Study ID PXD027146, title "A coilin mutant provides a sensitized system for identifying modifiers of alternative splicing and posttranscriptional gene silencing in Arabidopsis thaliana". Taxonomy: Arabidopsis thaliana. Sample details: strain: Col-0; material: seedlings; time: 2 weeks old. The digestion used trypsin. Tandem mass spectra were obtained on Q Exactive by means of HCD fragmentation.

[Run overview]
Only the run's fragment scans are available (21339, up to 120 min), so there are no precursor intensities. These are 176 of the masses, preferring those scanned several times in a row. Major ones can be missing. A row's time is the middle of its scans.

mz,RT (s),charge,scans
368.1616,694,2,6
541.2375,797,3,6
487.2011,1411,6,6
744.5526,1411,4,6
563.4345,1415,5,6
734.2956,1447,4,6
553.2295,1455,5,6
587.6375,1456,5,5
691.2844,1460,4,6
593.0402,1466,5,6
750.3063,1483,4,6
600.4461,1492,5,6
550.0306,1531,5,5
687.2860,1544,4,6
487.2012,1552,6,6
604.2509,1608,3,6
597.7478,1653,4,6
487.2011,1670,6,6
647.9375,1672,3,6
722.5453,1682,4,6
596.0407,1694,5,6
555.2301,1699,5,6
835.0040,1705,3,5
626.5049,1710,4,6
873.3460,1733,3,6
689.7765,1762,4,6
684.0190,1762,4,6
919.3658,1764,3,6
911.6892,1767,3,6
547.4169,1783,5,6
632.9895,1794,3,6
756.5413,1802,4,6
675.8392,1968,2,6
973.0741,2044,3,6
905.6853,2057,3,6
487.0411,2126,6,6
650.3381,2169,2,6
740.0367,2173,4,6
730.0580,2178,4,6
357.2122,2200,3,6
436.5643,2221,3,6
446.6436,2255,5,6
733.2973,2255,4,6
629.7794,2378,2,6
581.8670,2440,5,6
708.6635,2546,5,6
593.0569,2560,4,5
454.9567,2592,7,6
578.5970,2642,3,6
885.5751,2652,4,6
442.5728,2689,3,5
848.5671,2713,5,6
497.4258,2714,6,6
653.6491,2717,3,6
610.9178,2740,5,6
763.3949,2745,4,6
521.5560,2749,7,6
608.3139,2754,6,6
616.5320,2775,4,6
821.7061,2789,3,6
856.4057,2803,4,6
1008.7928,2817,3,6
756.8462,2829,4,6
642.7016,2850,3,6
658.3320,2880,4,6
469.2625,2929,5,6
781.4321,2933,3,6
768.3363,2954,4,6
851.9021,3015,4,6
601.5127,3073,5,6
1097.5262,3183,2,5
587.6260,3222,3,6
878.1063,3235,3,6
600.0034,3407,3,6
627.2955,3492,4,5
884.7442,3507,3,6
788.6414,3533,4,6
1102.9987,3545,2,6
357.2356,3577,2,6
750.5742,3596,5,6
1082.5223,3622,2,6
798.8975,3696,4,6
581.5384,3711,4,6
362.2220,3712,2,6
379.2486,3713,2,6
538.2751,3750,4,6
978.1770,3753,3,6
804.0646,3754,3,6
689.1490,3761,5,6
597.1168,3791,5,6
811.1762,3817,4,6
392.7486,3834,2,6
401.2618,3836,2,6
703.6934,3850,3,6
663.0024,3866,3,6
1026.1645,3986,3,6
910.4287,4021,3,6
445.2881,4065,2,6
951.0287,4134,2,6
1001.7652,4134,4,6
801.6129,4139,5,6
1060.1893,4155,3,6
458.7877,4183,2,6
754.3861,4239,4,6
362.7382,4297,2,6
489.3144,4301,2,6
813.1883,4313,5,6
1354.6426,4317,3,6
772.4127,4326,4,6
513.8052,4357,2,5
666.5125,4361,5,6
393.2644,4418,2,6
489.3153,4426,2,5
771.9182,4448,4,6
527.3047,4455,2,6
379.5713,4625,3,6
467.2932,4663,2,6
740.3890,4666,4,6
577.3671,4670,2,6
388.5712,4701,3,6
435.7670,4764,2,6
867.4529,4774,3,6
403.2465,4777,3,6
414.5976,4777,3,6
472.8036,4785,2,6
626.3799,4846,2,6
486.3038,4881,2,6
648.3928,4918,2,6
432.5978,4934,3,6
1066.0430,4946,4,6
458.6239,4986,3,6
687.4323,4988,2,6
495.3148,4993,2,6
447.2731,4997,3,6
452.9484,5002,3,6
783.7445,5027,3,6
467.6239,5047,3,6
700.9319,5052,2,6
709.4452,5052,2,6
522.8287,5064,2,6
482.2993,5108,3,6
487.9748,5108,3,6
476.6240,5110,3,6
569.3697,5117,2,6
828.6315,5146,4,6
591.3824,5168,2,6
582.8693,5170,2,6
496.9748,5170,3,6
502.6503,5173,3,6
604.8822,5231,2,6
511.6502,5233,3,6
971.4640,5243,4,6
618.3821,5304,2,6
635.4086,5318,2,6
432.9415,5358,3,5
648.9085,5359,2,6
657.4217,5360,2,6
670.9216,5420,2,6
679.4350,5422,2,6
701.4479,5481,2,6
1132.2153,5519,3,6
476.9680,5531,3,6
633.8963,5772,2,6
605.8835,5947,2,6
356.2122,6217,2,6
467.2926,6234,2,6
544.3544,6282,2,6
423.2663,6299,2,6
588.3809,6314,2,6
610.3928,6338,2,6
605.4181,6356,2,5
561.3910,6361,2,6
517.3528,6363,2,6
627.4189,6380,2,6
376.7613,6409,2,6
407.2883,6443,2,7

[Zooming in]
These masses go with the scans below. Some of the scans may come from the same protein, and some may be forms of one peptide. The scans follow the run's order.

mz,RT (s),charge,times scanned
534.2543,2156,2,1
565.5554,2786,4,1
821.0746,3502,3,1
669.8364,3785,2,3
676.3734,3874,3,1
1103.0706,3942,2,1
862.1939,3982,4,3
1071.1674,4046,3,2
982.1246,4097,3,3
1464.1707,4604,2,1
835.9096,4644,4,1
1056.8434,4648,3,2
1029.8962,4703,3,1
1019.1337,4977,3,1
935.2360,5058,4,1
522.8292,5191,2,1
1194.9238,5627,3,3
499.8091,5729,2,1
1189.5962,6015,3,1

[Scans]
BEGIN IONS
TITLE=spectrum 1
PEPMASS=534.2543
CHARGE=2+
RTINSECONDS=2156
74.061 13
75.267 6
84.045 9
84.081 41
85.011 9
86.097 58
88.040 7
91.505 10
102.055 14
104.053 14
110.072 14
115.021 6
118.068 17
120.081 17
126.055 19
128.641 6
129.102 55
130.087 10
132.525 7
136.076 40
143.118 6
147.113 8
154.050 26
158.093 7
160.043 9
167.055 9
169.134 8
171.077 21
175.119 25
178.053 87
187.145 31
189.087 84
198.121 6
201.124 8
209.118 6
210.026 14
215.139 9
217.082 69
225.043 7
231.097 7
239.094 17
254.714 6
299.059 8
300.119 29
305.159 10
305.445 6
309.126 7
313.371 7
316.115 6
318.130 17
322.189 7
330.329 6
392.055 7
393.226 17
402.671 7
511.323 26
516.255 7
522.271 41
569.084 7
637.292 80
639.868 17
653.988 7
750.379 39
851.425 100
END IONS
Fragment annotation:
175.119	y1
322.189	y2
393.226	y3
522.271	y4
637.292	y5
750.379	y6
851.425	y7
217.082	b2
318.130	b3
158.093	y1-NH3
305.159	y2-NH3
300.119	b3-H2O
189.087	a2
187.145	TL-CO internal
215.139	TL internal
231.097	ET internal
316.115	DEA internal
74.061	imm T
84.045	imm E-H2O
86.097	imm L/I
88.040	imm D
102.055	imm E
120.081	imm F
Candidate peptides:
1) SETLDEAFR, probability 0.99

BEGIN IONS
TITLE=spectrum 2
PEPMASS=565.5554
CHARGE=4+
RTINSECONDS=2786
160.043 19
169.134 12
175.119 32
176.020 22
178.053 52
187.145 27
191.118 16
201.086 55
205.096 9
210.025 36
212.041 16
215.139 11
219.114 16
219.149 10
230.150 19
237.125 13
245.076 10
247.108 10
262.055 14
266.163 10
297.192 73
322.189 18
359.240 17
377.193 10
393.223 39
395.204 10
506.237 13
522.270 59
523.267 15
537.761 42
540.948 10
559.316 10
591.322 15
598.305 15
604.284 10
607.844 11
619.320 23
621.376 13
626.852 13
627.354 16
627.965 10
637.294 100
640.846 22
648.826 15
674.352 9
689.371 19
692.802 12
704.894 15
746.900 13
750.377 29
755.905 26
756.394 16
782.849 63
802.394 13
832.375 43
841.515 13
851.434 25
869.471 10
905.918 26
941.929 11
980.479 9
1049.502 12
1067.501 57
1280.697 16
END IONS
Against scan 1, this peptide measures about 1191.70 Da heavier. Recurring here: that scan's y1, y2, y3, y4, y5, y6 and y7.
Fragment annotation:
175.119	y1
322.189	y2
393.223	y3
522.270	y4
637.294	y5
750.377	y6
851.434	y7
980.479	y8
1067.501	y9
598.305	y10^2
648.826	y11^2
755.905	y13^2
266.163	b2
395.204	b3
621.376	b5
704.894	b12^2
869.471	b15^2
1049.502	y9-H2O
377.193	b3-H2O
746.900	b13-NH3^2
Candidate peptides:
1) HKELLQTLTKSETLDEAFR, probability 0.99

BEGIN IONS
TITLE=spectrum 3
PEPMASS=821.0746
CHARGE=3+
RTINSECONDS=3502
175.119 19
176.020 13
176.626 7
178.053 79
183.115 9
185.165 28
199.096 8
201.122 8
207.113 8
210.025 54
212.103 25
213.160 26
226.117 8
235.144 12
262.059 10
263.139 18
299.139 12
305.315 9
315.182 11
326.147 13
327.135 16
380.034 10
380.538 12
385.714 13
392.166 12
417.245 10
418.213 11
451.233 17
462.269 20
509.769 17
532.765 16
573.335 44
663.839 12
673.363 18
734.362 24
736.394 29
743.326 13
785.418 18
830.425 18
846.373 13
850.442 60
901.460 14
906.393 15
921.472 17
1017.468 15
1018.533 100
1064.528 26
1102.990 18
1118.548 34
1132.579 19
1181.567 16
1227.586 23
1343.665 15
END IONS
Fragment annotation:
175.119	y1
417.245	y3
573.335	y5
736.394	y6
850.442	y7
921.472	y8
1018.533	y9
509.769	y9^2
1132.579	y10
1343.665	y12
213.160	b2
785.418	b6
1118.548	b9
185.165	a2
212.103	PN internal
315.182	WK internal
326.147	PNN internal
Candidate peptides:
1) LVEWKEAFDPNNPANYGVIER, probability 0.99

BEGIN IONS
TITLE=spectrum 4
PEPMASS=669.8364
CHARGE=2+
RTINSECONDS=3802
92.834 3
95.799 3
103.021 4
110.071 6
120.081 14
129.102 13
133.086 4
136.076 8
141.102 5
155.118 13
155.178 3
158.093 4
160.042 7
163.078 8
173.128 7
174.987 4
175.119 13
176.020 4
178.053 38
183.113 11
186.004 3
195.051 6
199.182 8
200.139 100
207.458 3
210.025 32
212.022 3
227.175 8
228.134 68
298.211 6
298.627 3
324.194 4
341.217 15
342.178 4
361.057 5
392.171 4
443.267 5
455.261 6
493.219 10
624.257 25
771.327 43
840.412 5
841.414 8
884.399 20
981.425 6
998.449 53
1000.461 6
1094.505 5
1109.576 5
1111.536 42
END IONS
Fragment annotation:
175.119	y1
392.171	y3
493.219	y4
624.257	y5
771.327	y6
998.449	y8
1111.536	y9
228.134	b2
341.217	b3
455.261	b4
158.093	y1-NH3
981.425	y8-NH3
1094.505	y9-NH3
324.194	b3-NH3
200.139	a2
199.182	II-CO internal
227.175	II internal
120.081	imm F
Candidate peptides:
1) NIINLFMTC(cam)GR, probability 0.99

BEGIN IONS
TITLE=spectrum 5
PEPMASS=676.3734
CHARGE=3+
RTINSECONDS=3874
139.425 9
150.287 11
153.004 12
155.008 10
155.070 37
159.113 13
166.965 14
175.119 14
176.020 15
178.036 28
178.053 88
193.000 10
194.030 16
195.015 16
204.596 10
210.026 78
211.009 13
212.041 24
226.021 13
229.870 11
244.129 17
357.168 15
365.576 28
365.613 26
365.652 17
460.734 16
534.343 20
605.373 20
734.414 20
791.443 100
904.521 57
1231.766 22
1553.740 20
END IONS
Fragment annotation:
175.119	y1
534.343	y4
605.373	y5
791.443	y7
904.521	y8
734.414	b7
159.113	a2
Candidate peptides:
1) VSPSHILNFQLGEAFIVR, probability 0.90

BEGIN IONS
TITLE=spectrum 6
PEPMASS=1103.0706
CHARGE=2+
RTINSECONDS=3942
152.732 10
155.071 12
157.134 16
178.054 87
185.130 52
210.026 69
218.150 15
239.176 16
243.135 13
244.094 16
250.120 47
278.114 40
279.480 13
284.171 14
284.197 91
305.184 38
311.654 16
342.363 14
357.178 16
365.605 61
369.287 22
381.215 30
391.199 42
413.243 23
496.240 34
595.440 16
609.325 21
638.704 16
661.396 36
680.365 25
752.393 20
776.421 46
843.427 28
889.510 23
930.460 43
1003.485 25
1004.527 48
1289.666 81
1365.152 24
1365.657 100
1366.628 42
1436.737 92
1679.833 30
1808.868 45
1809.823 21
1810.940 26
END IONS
Fragment annotation:
305.184	y3
661.396	y7
776.421	y8
889.510	y9
1004.527	y10
1289.666	y13
1436.737	y14
1679.833	y16
1808.868	y17
185.130	b2
284.197	b3
752.393	b7-NH3
157.134	a2
357.178	IEN internal
413.243	AVIE internal
Candidate peptides:
1) IAVIENEFGEVDIDGSLVASK, probability 0.99

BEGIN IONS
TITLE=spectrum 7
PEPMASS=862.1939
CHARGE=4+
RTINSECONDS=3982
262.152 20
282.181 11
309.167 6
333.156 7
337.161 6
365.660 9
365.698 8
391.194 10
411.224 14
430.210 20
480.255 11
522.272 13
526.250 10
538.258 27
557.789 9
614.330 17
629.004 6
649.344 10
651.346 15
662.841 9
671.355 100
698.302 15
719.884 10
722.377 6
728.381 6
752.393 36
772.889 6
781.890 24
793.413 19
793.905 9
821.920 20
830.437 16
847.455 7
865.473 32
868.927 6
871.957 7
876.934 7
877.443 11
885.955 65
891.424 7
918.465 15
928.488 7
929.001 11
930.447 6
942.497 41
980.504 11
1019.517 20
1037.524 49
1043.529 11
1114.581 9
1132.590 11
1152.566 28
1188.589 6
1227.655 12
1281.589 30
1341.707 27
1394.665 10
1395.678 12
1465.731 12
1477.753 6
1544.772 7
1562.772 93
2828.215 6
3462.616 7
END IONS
Fragment annotation:
262.152	y2
391.194	y3
538.258	y4
651.346	y5
752.393	y6
865.473	y7
980.504	y8
1037.524	y9
1152.566	y10
1281.589	y11
1394.665	y12
1465.731	y13
1562.772	y14
781.890	y14^2
337.161	b4
930.447	b9
1043.529	b10
522.272	b10^2
1114.581	b11
557.789	b11^2
1227.655	b12
614.330	b12^2
1341.707	b13
671.355	b13^2
719.884	b14^2
480.255	b14^3
793.413	b15^2
821.920	b16^2
885.955	b17^2
942.497	b18^2
847.455	y7-H2O
1019.517	y9-H2O
1544.772	y14-H2O
772.889	y14-H2O^2
662.841	b13-NH3^2
876.934	b17-H2O^2
877.443	b17-NH3^2
309.167	a4
282.181	IPA internal
333.156	FGQ internal
411.224	PALE internal
430.210	PFGQ internal
526.250	PALED internal
1395.678	y12 isotope
Candidate peptides:
1) AGAHKQEAHLALNPFGQIPALEDGDLTLFESR, probability 0.99

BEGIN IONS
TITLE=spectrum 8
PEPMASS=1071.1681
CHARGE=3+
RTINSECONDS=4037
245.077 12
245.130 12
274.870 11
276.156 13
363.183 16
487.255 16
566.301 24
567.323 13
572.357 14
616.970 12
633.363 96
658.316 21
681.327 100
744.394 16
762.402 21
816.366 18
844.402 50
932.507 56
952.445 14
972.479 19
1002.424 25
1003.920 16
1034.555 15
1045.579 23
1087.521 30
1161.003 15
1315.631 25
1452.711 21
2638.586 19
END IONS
Fragment annotation:
276.156	y2
633.363	y5
762.402	y6
932.507	y8
1045.579	y9
1452.711	y12
566.301	b5
681.327	b6
844.402	b7
972.479	b8
1087.521	b9
1315.631	b11
658.316	b11^2
1002.424	b17^2
744.394	y6-H2O
245.077	ED internal
245.130	PF internal
487.255	IEPF internal
Candidate peptides:
1) (pyro)-QRQGLDYKDIDAEDEEDYLGIEPFIEK, probability 0.99

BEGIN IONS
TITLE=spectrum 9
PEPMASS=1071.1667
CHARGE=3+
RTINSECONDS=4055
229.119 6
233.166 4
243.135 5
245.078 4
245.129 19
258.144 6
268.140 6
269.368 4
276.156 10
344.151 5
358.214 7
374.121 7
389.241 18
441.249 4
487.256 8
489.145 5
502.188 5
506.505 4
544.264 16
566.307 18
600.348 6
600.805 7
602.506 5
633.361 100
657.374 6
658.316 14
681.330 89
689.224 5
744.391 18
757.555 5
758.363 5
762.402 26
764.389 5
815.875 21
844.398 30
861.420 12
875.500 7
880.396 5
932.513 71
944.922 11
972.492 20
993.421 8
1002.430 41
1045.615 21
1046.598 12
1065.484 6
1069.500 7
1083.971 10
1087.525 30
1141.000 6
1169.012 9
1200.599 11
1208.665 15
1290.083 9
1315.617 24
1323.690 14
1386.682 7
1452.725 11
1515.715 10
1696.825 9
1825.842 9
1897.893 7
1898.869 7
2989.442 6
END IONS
The same precursor as scan 8 and at about the same time. Recurring here: scan 8's b11, b11^2, b17^2, y2, y5, y6, y8 and y12.
Fragment annotation:
276.156	y2
389.241	y3
633.361	y5
762.402	y6
875.500	y7
932.513	y8
1208.665	y10
1323.690	y11
1452.725	y12
1696.825	y14
1825.842	y15
268.140	b2
566.307	b5
681.330	b6
844.398	b7
972.492	b8
1087.525	b9
544.264	b9^2
1200.599	b10
600.805	b10^2
1315.617	b11
658.316	b11^2
1386.682	b12
1515.715	b13
758.363	b13^2
815.875	b14^2
880.396	b15^2
944.922	b16^2
1002.430	b17^2
1083.971	b18^2
1169.012	b20^2
1290.083	b22^2
258.144	y2-H2O
744.391	y6-H2O
1069.500	b9-H2O
993.421	b17-H2O^2
1065.484	p-NH3^3
229.119	LD internal
243.135	IE internal
245.078	ED internal
245.129	PF internal
358.214	PFI internal
374.121	EDE internal
487.256	IEPF internal
489.145	DEED internal
Candidate peptides:
1) (pyro)-QRQGLDYKDIDAEDEEDYLGIEPFIEK, probability 0.99

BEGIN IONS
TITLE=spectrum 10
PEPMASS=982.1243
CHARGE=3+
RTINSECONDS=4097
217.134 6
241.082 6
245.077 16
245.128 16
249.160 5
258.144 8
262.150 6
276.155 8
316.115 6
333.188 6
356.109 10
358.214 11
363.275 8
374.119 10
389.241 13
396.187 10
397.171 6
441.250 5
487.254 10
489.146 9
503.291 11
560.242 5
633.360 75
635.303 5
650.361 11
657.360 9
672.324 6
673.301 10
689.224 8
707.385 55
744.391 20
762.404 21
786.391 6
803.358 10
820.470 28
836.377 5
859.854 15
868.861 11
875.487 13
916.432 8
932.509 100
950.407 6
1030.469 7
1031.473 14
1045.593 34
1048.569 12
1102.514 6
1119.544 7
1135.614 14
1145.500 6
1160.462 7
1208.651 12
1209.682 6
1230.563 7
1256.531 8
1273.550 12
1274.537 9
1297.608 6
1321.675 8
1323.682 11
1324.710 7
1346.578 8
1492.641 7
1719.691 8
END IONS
Against scan 9, this peptide measures about 267.13 Da lighter. The peaks in common include scan 9's y2, y3, y5, y6, y7, y8, y10 and y11. Shifted by that mass, divided by the ion's charge: that scan's b17^2 to 868.861 (b15^2 here).
Fragment annotation:
276.155	y2
389.241	y3
633.360	y5
762.404	y6
875.487	y7
932.509	y8
1045.593	y9
1208.651	y10
1323.682	y11
1492.641	b13
868.861	b15^2
258.144	y2-H2O
744.391	y6-H2O
396.187	b4-H2O
397.171	b4-NH3
803.358	b7-NH3
916.432	b8-NH3
1031.473	b9-NH3
1102.514	b10-NH3
1230.563	b11-H2O
1346.578	b12-NH3
673.301	b12-H2O^2
1719.691	b15-NH3
859.854	b15-H2O^2
217.134	PF-CO internal
245.077	ED internal
245.128	PF internal
316.115	DAE internal
356.109	EDE-H2O internal
358.214	PFI internal
374.119	EDE internal
487.254	IEPF internal
489.146	DEED internal
Candidate peptides:
1) QGLDYKDIDAEDEEDYLGIEPFIEK, probability 0.90

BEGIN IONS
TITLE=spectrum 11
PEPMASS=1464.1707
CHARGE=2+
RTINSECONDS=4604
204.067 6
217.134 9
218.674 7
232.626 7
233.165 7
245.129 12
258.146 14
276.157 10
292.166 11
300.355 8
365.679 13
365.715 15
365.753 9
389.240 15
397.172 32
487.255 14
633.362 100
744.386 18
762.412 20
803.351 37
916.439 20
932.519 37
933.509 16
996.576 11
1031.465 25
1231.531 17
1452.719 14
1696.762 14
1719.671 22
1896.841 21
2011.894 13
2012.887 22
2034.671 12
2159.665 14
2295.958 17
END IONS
Relative to scan 10, this peptide measures about 17.02 Da lighter. Recurring here: that scan's y2, y3, y5, y6 and y8.
Fragment annotation:
276.157	y2
389.240	y3
633.362	y5
762.412	y6
932.519	y8
1452.719	y12
1696.762	y14
1896.841	y16
2011.894	y17
397.172	b4
803.351	b7
916.439	b8
1031.465	b9
1231.531	b11
1719.671	b15
258.146	y2-H2O
744.386	y6-H2O
217.134	PF-CO internal
245.129	PF internal
292.166	YK internal
487.255	IEPF internal
2012.887	y17 isotope
Candidate peptides:
1) (pyro)-QGLDYKDIDAEDEEDYLGIEPFIEK, probability 0.99

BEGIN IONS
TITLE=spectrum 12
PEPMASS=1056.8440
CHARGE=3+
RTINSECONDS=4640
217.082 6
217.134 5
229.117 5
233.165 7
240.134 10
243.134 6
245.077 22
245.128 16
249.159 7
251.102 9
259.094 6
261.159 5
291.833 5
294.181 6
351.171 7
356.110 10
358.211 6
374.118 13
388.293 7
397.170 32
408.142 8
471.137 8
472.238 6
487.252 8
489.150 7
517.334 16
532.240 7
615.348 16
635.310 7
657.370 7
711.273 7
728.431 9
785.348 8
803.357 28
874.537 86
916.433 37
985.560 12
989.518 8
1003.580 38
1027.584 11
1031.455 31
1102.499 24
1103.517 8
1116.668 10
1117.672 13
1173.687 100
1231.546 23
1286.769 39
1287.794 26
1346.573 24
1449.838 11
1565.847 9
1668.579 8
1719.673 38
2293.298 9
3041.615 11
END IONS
Relative to scan 11, the neutral mass is about 241.18 Da heavier. The peaks in common include scan 11's b4, b7, b8, b9, b11 and b15. Shifted by that mass: scan 11's y2 to 517.334 (y4 here), y5 to 874.537 (y7 here), y6 to 1003.580 (y8 here), y8 to 1173.687 (y10 here).
Fragment annotation:
388.293	y3
517.334	y4
874.537	y7
1003.580	y8
1116.668	y9
1173.687	y10
1286.769	y11
1449.838	y12
397.170	b4
803.357	b7
916.433	b8
1031.455	b9
1102.499	b10
1231.546	b11
1346.573	b12
1719.673	b15
985.560	y8-H2O
785.348	b7-H2O
217.082	ED-CO internal
217.134	PF-CO internal
229.117	LD internal
233.165	FI-CO internal
243.134	IE internal
245.077	ED internal
245.128	PF internal
259.094	EE internal
261.159	FI internal
356.110	EDE-H2O internal
358.211	PFI internal
374.118	EDE internal
408.142	EDY internal
472.238	KDID internal
487.252	IEPF internal
615.348	PFIEK internal
728.431	PFIEKL internal
1117.672	y9 isotope
Candidate peptides:
1) (pyro)-QGLDYKDIDAEDEEDYLGIEPFIEKLK, probability 0.99

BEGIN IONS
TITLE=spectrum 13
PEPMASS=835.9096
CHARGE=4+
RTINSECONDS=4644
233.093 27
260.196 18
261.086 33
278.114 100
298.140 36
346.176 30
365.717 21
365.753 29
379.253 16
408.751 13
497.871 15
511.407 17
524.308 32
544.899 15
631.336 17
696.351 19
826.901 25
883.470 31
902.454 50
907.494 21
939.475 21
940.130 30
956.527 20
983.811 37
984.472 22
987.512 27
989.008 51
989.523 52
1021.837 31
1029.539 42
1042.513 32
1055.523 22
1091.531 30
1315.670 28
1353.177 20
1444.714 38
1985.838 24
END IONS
Fragment annotation:
260.196	y2
524.308	y4
956.527	y7
1315.670	y10
1444.714	y11
1055.523	y17^2
1353.177	y23^2
902.454	y23^3
983.811	y25^3
278.114	b2
261.086	b2-NH3
298.140	PEA internal
Candidate peptides:
1) YNIDEPEAVKAAEEAHKEMLDWFVTYIK as its M+1 isotope, probability 0.90

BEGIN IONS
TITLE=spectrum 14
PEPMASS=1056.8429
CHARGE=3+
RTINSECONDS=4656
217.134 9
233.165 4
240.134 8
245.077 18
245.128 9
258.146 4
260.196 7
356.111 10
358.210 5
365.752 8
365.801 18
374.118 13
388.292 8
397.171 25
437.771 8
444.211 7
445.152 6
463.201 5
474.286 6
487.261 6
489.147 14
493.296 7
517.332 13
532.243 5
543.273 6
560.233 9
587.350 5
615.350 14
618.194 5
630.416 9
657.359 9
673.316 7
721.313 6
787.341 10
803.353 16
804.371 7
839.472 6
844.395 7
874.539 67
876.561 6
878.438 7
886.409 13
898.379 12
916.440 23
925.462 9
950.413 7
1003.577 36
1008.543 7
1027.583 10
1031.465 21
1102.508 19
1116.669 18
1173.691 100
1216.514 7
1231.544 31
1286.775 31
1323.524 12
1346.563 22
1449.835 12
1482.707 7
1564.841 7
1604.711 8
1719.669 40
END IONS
The same precursor as scan 12 and at about the same time. Shared peaks include that scan's y3, y4, y7, y8, y9, y10, y11 and y12.
Fragment annotation:
260.196	y2
388.292	y3
517.332	y4
630.416	y5
874.539	y7
437.771	y7^2
1003.577	y8
1116.669	y9
1173.691	y10
587.350	y10^2
1286.775	y11
1449.835	y12
1564.841	y13
397.171	b4
560.233	b5
803.353	b7
916.440	b8
1031.465	b9
1102.508	b10
1231.544	b11
1346.563	b12
1719.669	b15
493.296	y8-H2O^2
217.134	PF-CO internal
240.134	EK-H2O internal
245.077	ED internal
245.128	PF internal
258.146	EK internal
356.111	EDE-H2O internal
358.210	PFI internal
374.118	EDE internal
445.152	AEDE internal
489.147	DEED internal
615.350	PFIEK internal
Candidate peptides:
1) (pyro)-QGLDYKDIDAEDEEDYLGIEPFIEKLK, probability 0.99

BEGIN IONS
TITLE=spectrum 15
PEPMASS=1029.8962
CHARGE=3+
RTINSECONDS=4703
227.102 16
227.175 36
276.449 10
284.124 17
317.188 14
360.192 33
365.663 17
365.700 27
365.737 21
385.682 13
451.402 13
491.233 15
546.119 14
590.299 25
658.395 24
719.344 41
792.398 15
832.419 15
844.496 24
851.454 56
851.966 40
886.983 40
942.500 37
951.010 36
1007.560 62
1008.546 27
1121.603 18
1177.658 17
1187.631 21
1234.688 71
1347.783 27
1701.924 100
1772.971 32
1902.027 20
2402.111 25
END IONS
Fragment annotation:
658.395	y5
844.496	y7
1007.560	y8
1177.658	y10
1234.688	y11
1347.783	y12
1701.924	y16
851.454	y16^2
1772.971	y17
886.983	y17^2
951.010	y18^2
1121.603	y21^2
227.175	b2
1187.631	b10
942.500	y18-NH3^2
227.102	EP internal
284.124	PEG internal
360.192	PVY internal
491.233	PVYM internal
590.299	PVYMV internal
719.344	PVYMVE internal
Candidate peptides:
1) LLEPVYMVEIQAPEGALGGIYSVLNQKR, probability 0.90

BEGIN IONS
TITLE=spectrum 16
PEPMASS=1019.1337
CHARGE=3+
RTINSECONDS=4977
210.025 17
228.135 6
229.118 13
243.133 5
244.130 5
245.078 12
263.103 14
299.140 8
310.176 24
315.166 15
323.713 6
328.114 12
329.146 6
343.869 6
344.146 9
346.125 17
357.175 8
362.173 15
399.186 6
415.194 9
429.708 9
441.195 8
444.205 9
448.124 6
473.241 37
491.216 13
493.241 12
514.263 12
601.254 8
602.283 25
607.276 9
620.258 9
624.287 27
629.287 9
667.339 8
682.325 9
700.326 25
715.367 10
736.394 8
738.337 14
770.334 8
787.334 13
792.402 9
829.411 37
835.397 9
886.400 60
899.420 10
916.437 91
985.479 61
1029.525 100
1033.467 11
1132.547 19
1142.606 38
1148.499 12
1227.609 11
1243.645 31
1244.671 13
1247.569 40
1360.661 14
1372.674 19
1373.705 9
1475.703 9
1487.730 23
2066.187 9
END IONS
Fragment annotation:
1033.467	y9
1148.499	y10
899.420	y16^2
629.287	b6
700.326	b7
985.479	b10
886.400	y8-H2O
444.205	y8-NH3^2
601.254	y11-H2O^2
682.325	b7-H2O
Candidate peptides:
1) (ac)-MGADIVADGLTDGPPDRLADEPPEGFSDR, probability 0.25
2) VNHM(ox)VYDYC(cam)TDKSRFPVPPPEC(cam)SAGI, probability 0.20
The evidence is split between these peptides.

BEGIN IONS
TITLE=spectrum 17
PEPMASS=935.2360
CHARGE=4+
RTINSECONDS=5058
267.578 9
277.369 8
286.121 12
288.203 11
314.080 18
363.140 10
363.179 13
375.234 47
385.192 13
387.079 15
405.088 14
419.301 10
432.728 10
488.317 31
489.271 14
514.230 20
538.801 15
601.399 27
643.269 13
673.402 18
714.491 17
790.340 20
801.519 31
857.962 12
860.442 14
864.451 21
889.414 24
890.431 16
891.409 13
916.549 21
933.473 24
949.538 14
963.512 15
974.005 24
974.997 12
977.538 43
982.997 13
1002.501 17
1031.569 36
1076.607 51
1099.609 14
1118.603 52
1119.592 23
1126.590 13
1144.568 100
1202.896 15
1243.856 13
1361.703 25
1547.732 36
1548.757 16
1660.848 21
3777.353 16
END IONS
Fragment annotation:
288.203	y2
375.234	y3
488.317	y4
601.399	y5
714.491	y6
801.519	y7
916.549	y8
1031.569	y9
1118.603	y10
1547.732	y14
1660.848	y15
864.451	b8
432.728	b8^2
977.538	b9
489.271	b9^2
1076.607	b10
538.801	b10^2
1361.703	b13
933.473	b17^2
982.997	b18^2
974.005	b18-H2O^2
949.538	a9
286.121	PGM internal
385.192	VPGM internal
514.230	PGMVE internal
643.269	PGMVEE internal
Candidate peptides:
1) IKHVEEAGIVPGMVEEFVIIGENESDDSLLLSLR, probability 0.99

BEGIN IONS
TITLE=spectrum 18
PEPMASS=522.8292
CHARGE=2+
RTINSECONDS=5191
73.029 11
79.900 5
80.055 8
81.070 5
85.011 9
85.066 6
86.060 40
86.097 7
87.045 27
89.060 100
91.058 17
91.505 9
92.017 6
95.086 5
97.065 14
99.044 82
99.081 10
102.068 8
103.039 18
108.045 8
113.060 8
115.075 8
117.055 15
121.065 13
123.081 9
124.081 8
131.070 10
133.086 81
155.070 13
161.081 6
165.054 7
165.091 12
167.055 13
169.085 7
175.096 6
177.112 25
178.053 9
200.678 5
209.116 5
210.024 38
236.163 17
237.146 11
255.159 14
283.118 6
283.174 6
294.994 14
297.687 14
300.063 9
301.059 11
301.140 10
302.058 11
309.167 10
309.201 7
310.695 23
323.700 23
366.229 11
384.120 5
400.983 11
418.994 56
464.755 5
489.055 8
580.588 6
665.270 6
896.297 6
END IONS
Fragment annotation: no assignments
Candidate peptides: no peptide assigned

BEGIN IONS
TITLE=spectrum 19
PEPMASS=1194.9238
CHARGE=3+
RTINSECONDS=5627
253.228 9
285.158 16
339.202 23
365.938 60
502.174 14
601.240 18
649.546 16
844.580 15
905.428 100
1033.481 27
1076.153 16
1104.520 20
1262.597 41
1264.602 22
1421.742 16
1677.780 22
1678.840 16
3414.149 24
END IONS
Fragment annotation:
905.428	y7
1033.481	y8
1104.520	y9
1262.597	y11
285.158	b3
339.202	PLQ internal
Candidate peptides:
1) NGIPLQIC(cam)STILNM(ox)FDGFLGLGTAQPC(cam)C(cam)SLIR, probability 0.60

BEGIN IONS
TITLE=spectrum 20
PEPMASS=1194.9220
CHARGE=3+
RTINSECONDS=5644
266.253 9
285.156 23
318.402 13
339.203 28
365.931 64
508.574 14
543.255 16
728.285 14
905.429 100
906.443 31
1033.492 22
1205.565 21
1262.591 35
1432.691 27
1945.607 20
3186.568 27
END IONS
Fragment annotation:
905.429	y7
1033.492	y8
1205.565	y10
1262.591	y11
1432.691	y13
285.156	b3
339.203	PLQ internal
Candidate peptides:
1) NGIPLQIC(cam)STILNM(ox)FDGFLGLGTAQPC(cam)C(cam)SLIR, probability 0.60

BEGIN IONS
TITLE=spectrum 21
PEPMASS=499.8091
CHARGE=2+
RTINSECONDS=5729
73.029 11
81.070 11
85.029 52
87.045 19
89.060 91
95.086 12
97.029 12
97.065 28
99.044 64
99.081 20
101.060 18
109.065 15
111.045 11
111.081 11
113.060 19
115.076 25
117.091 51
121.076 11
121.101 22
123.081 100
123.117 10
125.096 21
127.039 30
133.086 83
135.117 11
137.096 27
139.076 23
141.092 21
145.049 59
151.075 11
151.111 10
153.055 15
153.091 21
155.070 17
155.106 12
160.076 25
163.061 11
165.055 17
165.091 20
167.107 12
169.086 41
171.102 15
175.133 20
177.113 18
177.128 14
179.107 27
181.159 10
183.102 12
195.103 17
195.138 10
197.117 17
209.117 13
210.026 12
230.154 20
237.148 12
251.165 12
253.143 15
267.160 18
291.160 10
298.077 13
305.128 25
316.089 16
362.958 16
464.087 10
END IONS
Fragment annotation: no assignments
Candidate peptides: not identified

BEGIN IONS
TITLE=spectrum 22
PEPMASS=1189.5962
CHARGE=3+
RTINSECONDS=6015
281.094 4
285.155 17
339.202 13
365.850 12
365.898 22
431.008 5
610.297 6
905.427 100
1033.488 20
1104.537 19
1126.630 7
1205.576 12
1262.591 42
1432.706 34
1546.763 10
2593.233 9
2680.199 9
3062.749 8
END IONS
Fragment annotation:
905.427	y7
1033.488	y8
1104.537	y9
1205.576	y10
1262.591	y11
1432.706	y13
285.155	b3
339.202	PLQ internal
Candidate peptides:
1) NGIPLQIC(cam)STILNMFDGFLGLGTAQPC(cam)C(cam)SLIR, probability 0.60

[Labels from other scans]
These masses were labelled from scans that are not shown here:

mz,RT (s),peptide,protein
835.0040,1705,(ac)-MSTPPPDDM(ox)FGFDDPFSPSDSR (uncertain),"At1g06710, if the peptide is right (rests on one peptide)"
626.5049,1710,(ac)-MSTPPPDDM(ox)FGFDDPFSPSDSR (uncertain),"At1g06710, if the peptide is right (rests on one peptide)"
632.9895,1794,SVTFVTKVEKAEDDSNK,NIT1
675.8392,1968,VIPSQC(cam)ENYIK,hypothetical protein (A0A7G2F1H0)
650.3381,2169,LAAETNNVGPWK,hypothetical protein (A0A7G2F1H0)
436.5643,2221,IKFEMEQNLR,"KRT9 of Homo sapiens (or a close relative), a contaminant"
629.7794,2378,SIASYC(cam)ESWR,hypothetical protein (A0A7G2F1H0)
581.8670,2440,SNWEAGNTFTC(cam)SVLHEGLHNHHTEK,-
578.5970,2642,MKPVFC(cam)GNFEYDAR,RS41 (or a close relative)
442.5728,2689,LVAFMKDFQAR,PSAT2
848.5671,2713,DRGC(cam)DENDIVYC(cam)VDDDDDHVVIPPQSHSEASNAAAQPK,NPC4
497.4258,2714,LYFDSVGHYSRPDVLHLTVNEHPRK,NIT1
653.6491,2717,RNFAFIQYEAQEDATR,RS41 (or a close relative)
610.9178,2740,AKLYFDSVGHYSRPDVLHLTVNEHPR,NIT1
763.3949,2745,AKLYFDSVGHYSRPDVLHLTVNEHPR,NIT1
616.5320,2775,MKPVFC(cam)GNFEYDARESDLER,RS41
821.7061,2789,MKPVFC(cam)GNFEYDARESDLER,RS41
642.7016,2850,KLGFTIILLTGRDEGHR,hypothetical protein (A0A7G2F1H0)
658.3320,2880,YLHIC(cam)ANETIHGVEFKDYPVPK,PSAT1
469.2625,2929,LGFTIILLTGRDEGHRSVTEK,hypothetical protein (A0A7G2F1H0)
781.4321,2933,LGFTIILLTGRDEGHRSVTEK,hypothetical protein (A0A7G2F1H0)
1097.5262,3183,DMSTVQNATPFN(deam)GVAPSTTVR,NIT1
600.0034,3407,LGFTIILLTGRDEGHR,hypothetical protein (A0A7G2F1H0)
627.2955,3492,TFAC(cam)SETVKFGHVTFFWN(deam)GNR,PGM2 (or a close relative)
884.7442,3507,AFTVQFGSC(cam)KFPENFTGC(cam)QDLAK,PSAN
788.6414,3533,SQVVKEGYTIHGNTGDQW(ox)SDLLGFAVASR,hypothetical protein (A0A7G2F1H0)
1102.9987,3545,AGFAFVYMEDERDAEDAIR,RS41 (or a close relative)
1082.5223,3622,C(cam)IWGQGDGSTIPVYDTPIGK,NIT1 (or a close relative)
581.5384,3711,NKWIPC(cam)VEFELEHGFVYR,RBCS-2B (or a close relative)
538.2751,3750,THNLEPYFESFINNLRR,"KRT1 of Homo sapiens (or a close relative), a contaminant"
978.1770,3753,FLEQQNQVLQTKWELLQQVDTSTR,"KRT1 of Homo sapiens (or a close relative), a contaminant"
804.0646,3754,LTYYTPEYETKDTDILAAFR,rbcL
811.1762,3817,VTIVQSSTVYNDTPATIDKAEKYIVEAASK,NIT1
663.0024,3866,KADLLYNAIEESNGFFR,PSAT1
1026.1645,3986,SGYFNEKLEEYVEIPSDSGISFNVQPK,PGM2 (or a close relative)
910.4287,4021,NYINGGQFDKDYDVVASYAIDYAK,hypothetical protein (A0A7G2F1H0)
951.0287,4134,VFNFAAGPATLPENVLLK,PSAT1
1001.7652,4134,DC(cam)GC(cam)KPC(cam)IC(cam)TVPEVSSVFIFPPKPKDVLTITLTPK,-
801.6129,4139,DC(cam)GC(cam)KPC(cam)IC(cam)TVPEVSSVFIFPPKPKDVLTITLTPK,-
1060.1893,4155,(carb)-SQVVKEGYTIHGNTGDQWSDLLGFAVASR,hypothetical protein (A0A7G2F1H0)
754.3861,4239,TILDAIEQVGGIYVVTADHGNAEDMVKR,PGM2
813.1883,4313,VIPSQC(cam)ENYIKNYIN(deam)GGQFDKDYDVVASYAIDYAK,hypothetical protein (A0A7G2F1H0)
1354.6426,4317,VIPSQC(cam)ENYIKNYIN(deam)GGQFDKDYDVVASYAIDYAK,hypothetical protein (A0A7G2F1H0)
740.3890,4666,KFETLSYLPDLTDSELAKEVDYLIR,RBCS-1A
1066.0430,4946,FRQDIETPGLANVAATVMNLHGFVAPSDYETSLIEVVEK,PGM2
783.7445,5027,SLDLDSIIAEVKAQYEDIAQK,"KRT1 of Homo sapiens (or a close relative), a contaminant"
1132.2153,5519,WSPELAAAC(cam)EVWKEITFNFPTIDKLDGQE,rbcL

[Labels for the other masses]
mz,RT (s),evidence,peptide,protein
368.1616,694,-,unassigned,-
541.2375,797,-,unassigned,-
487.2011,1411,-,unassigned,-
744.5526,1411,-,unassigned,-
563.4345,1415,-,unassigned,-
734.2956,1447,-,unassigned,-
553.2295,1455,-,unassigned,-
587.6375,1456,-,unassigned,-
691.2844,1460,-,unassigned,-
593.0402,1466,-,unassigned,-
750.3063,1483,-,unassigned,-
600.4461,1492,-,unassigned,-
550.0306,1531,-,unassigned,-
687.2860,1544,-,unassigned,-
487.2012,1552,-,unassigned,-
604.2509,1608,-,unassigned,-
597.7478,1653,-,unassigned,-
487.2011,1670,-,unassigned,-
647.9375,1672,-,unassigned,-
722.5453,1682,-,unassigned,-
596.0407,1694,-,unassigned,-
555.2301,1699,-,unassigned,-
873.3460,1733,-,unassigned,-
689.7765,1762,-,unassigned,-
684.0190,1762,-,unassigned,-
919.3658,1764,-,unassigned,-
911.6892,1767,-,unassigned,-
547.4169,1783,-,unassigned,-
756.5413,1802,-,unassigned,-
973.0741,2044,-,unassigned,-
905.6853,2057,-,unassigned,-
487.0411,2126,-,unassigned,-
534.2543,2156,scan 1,SETLDEAFR,S5 DRBM domain-containing protein (A0A178WD24)
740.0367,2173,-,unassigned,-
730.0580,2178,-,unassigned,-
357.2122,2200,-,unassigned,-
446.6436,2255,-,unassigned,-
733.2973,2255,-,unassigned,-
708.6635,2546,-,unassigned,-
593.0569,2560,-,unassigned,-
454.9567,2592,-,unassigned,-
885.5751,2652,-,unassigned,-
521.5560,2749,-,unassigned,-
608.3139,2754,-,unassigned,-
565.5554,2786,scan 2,HKELLQTLTKSETLDEAFR,S5 DRBM domain-containing protein (A0A178WD24)
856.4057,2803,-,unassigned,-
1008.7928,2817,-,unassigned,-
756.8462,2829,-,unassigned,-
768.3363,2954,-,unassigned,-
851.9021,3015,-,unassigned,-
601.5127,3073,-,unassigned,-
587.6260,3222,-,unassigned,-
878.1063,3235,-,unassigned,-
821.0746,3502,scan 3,LVEWKEAFDPNNPANYGVIER,S5 DRBM domain-containing protein (A0A178WD24)
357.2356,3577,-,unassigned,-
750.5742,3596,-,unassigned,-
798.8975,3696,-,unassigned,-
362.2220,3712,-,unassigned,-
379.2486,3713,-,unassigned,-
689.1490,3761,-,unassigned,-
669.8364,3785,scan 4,NIINLFMTC(cam)GR,Bifunctional inhibitor/lipid-transfer protein/seed storage 2S albumin superfamily protein (F4JLV7)
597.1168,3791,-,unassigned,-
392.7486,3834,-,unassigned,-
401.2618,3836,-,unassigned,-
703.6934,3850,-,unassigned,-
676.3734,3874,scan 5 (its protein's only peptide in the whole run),VSPSHILNFQLGEAFIVR,BCA3 (rests on one peptide)
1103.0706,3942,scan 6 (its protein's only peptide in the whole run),IAVIENEFGEVDIDGSLVASK,CobW C-terminal domain-containing protein (A0A654ESB2) (rests on one peptide)
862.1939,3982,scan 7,AGAHKQEAHLALNPFGQIPALEDGDLTLFESR,GSTF8
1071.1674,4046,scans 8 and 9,(pyro)-QRQGLDYKDIDAEDEEDYLGIEPFIEK,S5 DRBM domain-containing protein (A0A178WD24)
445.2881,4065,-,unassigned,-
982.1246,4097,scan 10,QGLDYKDIDAEDEEDYLGIEPFIEK,S5 DRBM domain-containing protein (A0A178WD24)
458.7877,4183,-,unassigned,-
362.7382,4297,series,"likely an ethoxylated polymer, in a series 44.026 Da apart in neutral mass",-
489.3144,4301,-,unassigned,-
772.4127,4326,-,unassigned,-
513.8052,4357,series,"likely an ethoxylated polymer, in a series 44.026 Da apart in neutral mass",-
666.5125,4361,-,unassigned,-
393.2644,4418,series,"likely an ethoxylated polymer, in a series 44.026 Da apart in neutral mass",-
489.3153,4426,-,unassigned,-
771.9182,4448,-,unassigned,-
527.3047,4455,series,"likely an ethoxylated polymer, in a series 44.026 Da apart in neutral mass",-
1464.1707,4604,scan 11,(pyro)-QGLDYKDIDAEDEEDYLGIEPFIEK,S5 DRBM domain-containing protein (A0A178WD24)
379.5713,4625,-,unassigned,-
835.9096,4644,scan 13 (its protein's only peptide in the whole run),YNIDEPEAVKAAEEAHKEMLDWFVTYIK as its M+1 isotope,Dienelactone hydrolase domain-containing protein (A0A654FBX6) (rests on one peptide)
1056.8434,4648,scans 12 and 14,(pyro)-QGLDYKDIDAEDEEDYLGIEPFIEKLK,S5 DRBM domain-containing protein (A0A178WD24)
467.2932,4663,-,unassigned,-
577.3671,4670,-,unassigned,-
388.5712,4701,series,"likely an ethoxylated polymer, in a series 44.026 Da apart in neutral mass",-
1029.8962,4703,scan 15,LLEPVYMVEIQAPEGALGGIYSVLNQKR,LOS1
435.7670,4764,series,"likely an ethoxylated polymer, in a series 44.026 Da apart in neutral mass",-
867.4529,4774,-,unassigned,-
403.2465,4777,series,"likely an ethoxylated polymer, in a series 44.026 Da apart in neutral mass",-
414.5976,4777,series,"likely an ethoxylated polymer, in a series 44.026 Da apart in neutral mass",-
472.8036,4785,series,"likely an ethoxylated polymer, in a series 44.026 Da apart in neutral mass",-
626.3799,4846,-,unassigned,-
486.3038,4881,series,"likely an ethoxylated polymer, in a series 44.026 Da apart in neutral mass",-
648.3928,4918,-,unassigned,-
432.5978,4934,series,"likely an ethoxylated polymer, in a series 44.026 Da apart in neutral mass",-
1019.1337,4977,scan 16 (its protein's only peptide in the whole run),(ac)-MGADIVADGLTDGPPDRLADEPPEGFSDR (only a guess),"Uncharacterized protein (A0A5S9WPQ9), if the peptide is right (rests on one peptide)"
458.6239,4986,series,"likely an ethoxylated polymer, in a series 44.026 Da apart in neutral mass",-
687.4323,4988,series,"likely an ethoxylated polymer, in a series 44.026 Da apart in neutral mass",-
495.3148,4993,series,"likely an ethoxylated polymer, in a series 44.026 Da apart in neutral mass",-
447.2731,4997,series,"likely an ethoxylated polymer, in a series 44.026 Da apart in neutral mass",-
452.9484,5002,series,"likely an ethoxylated polymer, in a series 44.026 Da apart in neutral mass",-
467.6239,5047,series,"likely an ethoxylated polymer, in a series 44.026 Da apart in neutral mass",-
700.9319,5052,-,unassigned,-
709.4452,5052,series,"likely an ethoxylated polymer, in a series 44.026 Da apart in neutral mass",-
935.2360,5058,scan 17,IKHVEEAGIVPGMVEEFVIIGENESDDSLLLSLR,RPS1
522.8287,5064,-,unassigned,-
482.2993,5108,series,"likely an ethoxylated polymer, in a series 44.026 Da apart in neutral mass",-
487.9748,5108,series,"likely an ethoxylated polymer, in a series 44.026 Da apart in neutral mass",-
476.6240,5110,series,"likely an ethoxylated polymer, in a series 44.026 Da apart in neutral mass",-
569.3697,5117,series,"likely an ethoxylated polymer, in a series 44.026 Da apart in neutral mass",-
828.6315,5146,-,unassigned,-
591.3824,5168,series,"likely an ethoxylated polymer, in a series 44.026 Da apart in neutral mass",-
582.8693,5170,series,"likely an ethoxylated polymer, in a series 44.026 Da apart in neutral mass",-
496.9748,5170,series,"likely an ethoxylated polymer, in a series 44.026 Da apart in neutral mass",-
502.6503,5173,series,"likely an ethoxylated polymer, in a series 44.026 Da apart in neutral mass",-
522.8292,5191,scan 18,unassigned,-
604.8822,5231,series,"likely an ethoxylated polymer, in a series 44.026 Da apart in neutral mass",-
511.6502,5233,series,"likely an ethoxylated polymer, in a series 44.026 Da apart in neutral mass",-
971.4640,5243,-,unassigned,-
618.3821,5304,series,"likely an ethoxylated polymer, in a series 44.026 Da apart in neutral mass",-
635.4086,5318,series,"likely an ethoxylated polymer, in a series 44.026 Da apart in neutral mass",-
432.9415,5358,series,"likely an ethoxylated polymer, in a series 44.026 Da apart in neutral mass",-
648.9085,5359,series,"likely an ethoxylated polymer, in a series 44.026 Da apart in neutral mass",-
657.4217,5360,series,"likely an ethoxylated polymer, in a series 44.026 Da apart in neutral mass",-
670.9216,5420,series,"likely an ethoxylated polymer, in a series 44.026 Da apart in neutral mass",-
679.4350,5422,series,"likely an ethoxylated polymer, in a series 44.026 Da apart in neutral mass",-
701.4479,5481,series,"likely an ethoxylated polymer, in a series 44.026 Da apart in neutral mass",-
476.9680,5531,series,"likely an ethoxylated polymer, in a series 44.026 Da apart in neutral mass",-
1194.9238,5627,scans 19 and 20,NGIPLQIC(cam)STILNM(ox)FDGFLGLGTAQPC(cam)C(cam)SLIR (uncertain),"Bifunctional inhibitor/lipid-transfer protein/seed storage 2S albumin superfamily protein (F4JLV7), if the peptide is right"
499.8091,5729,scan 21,unassigned,-
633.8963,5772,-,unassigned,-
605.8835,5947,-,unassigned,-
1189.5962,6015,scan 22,NGIPLQIC(cam)STILNMFDGFLGLGTAQPC(cam)C(cam)SLIR (uncertain),"Bifunctional inhibitor/lipid-transfer protein/seed storage 2S albumin superfamily protein (F4JLV7), if the peptide is right"
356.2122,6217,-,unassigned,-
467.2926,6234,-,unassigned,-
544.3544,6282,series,"likely an ethoxylated polymer, in a series 44.026 Da apart in neutral mass",-
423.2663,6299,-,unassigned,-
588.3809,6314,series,"likely an ethoxylated polymer, in a series 44.026 Da apart in neutral mass",-
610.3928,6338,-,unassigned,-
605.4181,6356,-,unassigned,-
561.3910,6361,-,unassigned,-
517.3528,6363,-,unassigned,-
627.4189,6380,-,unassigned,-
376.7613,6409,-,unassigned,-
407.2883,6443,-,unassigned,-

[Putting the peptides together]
- Scans 1, 2, 3, 8, 9, 10, 11, 12 and 14: 6 peptides of S5 DRBM domain-containing protein (At1g64880, A0A178WD24). These scans cover residues 99-127, 172-190 and 240-260 of its 515 residues.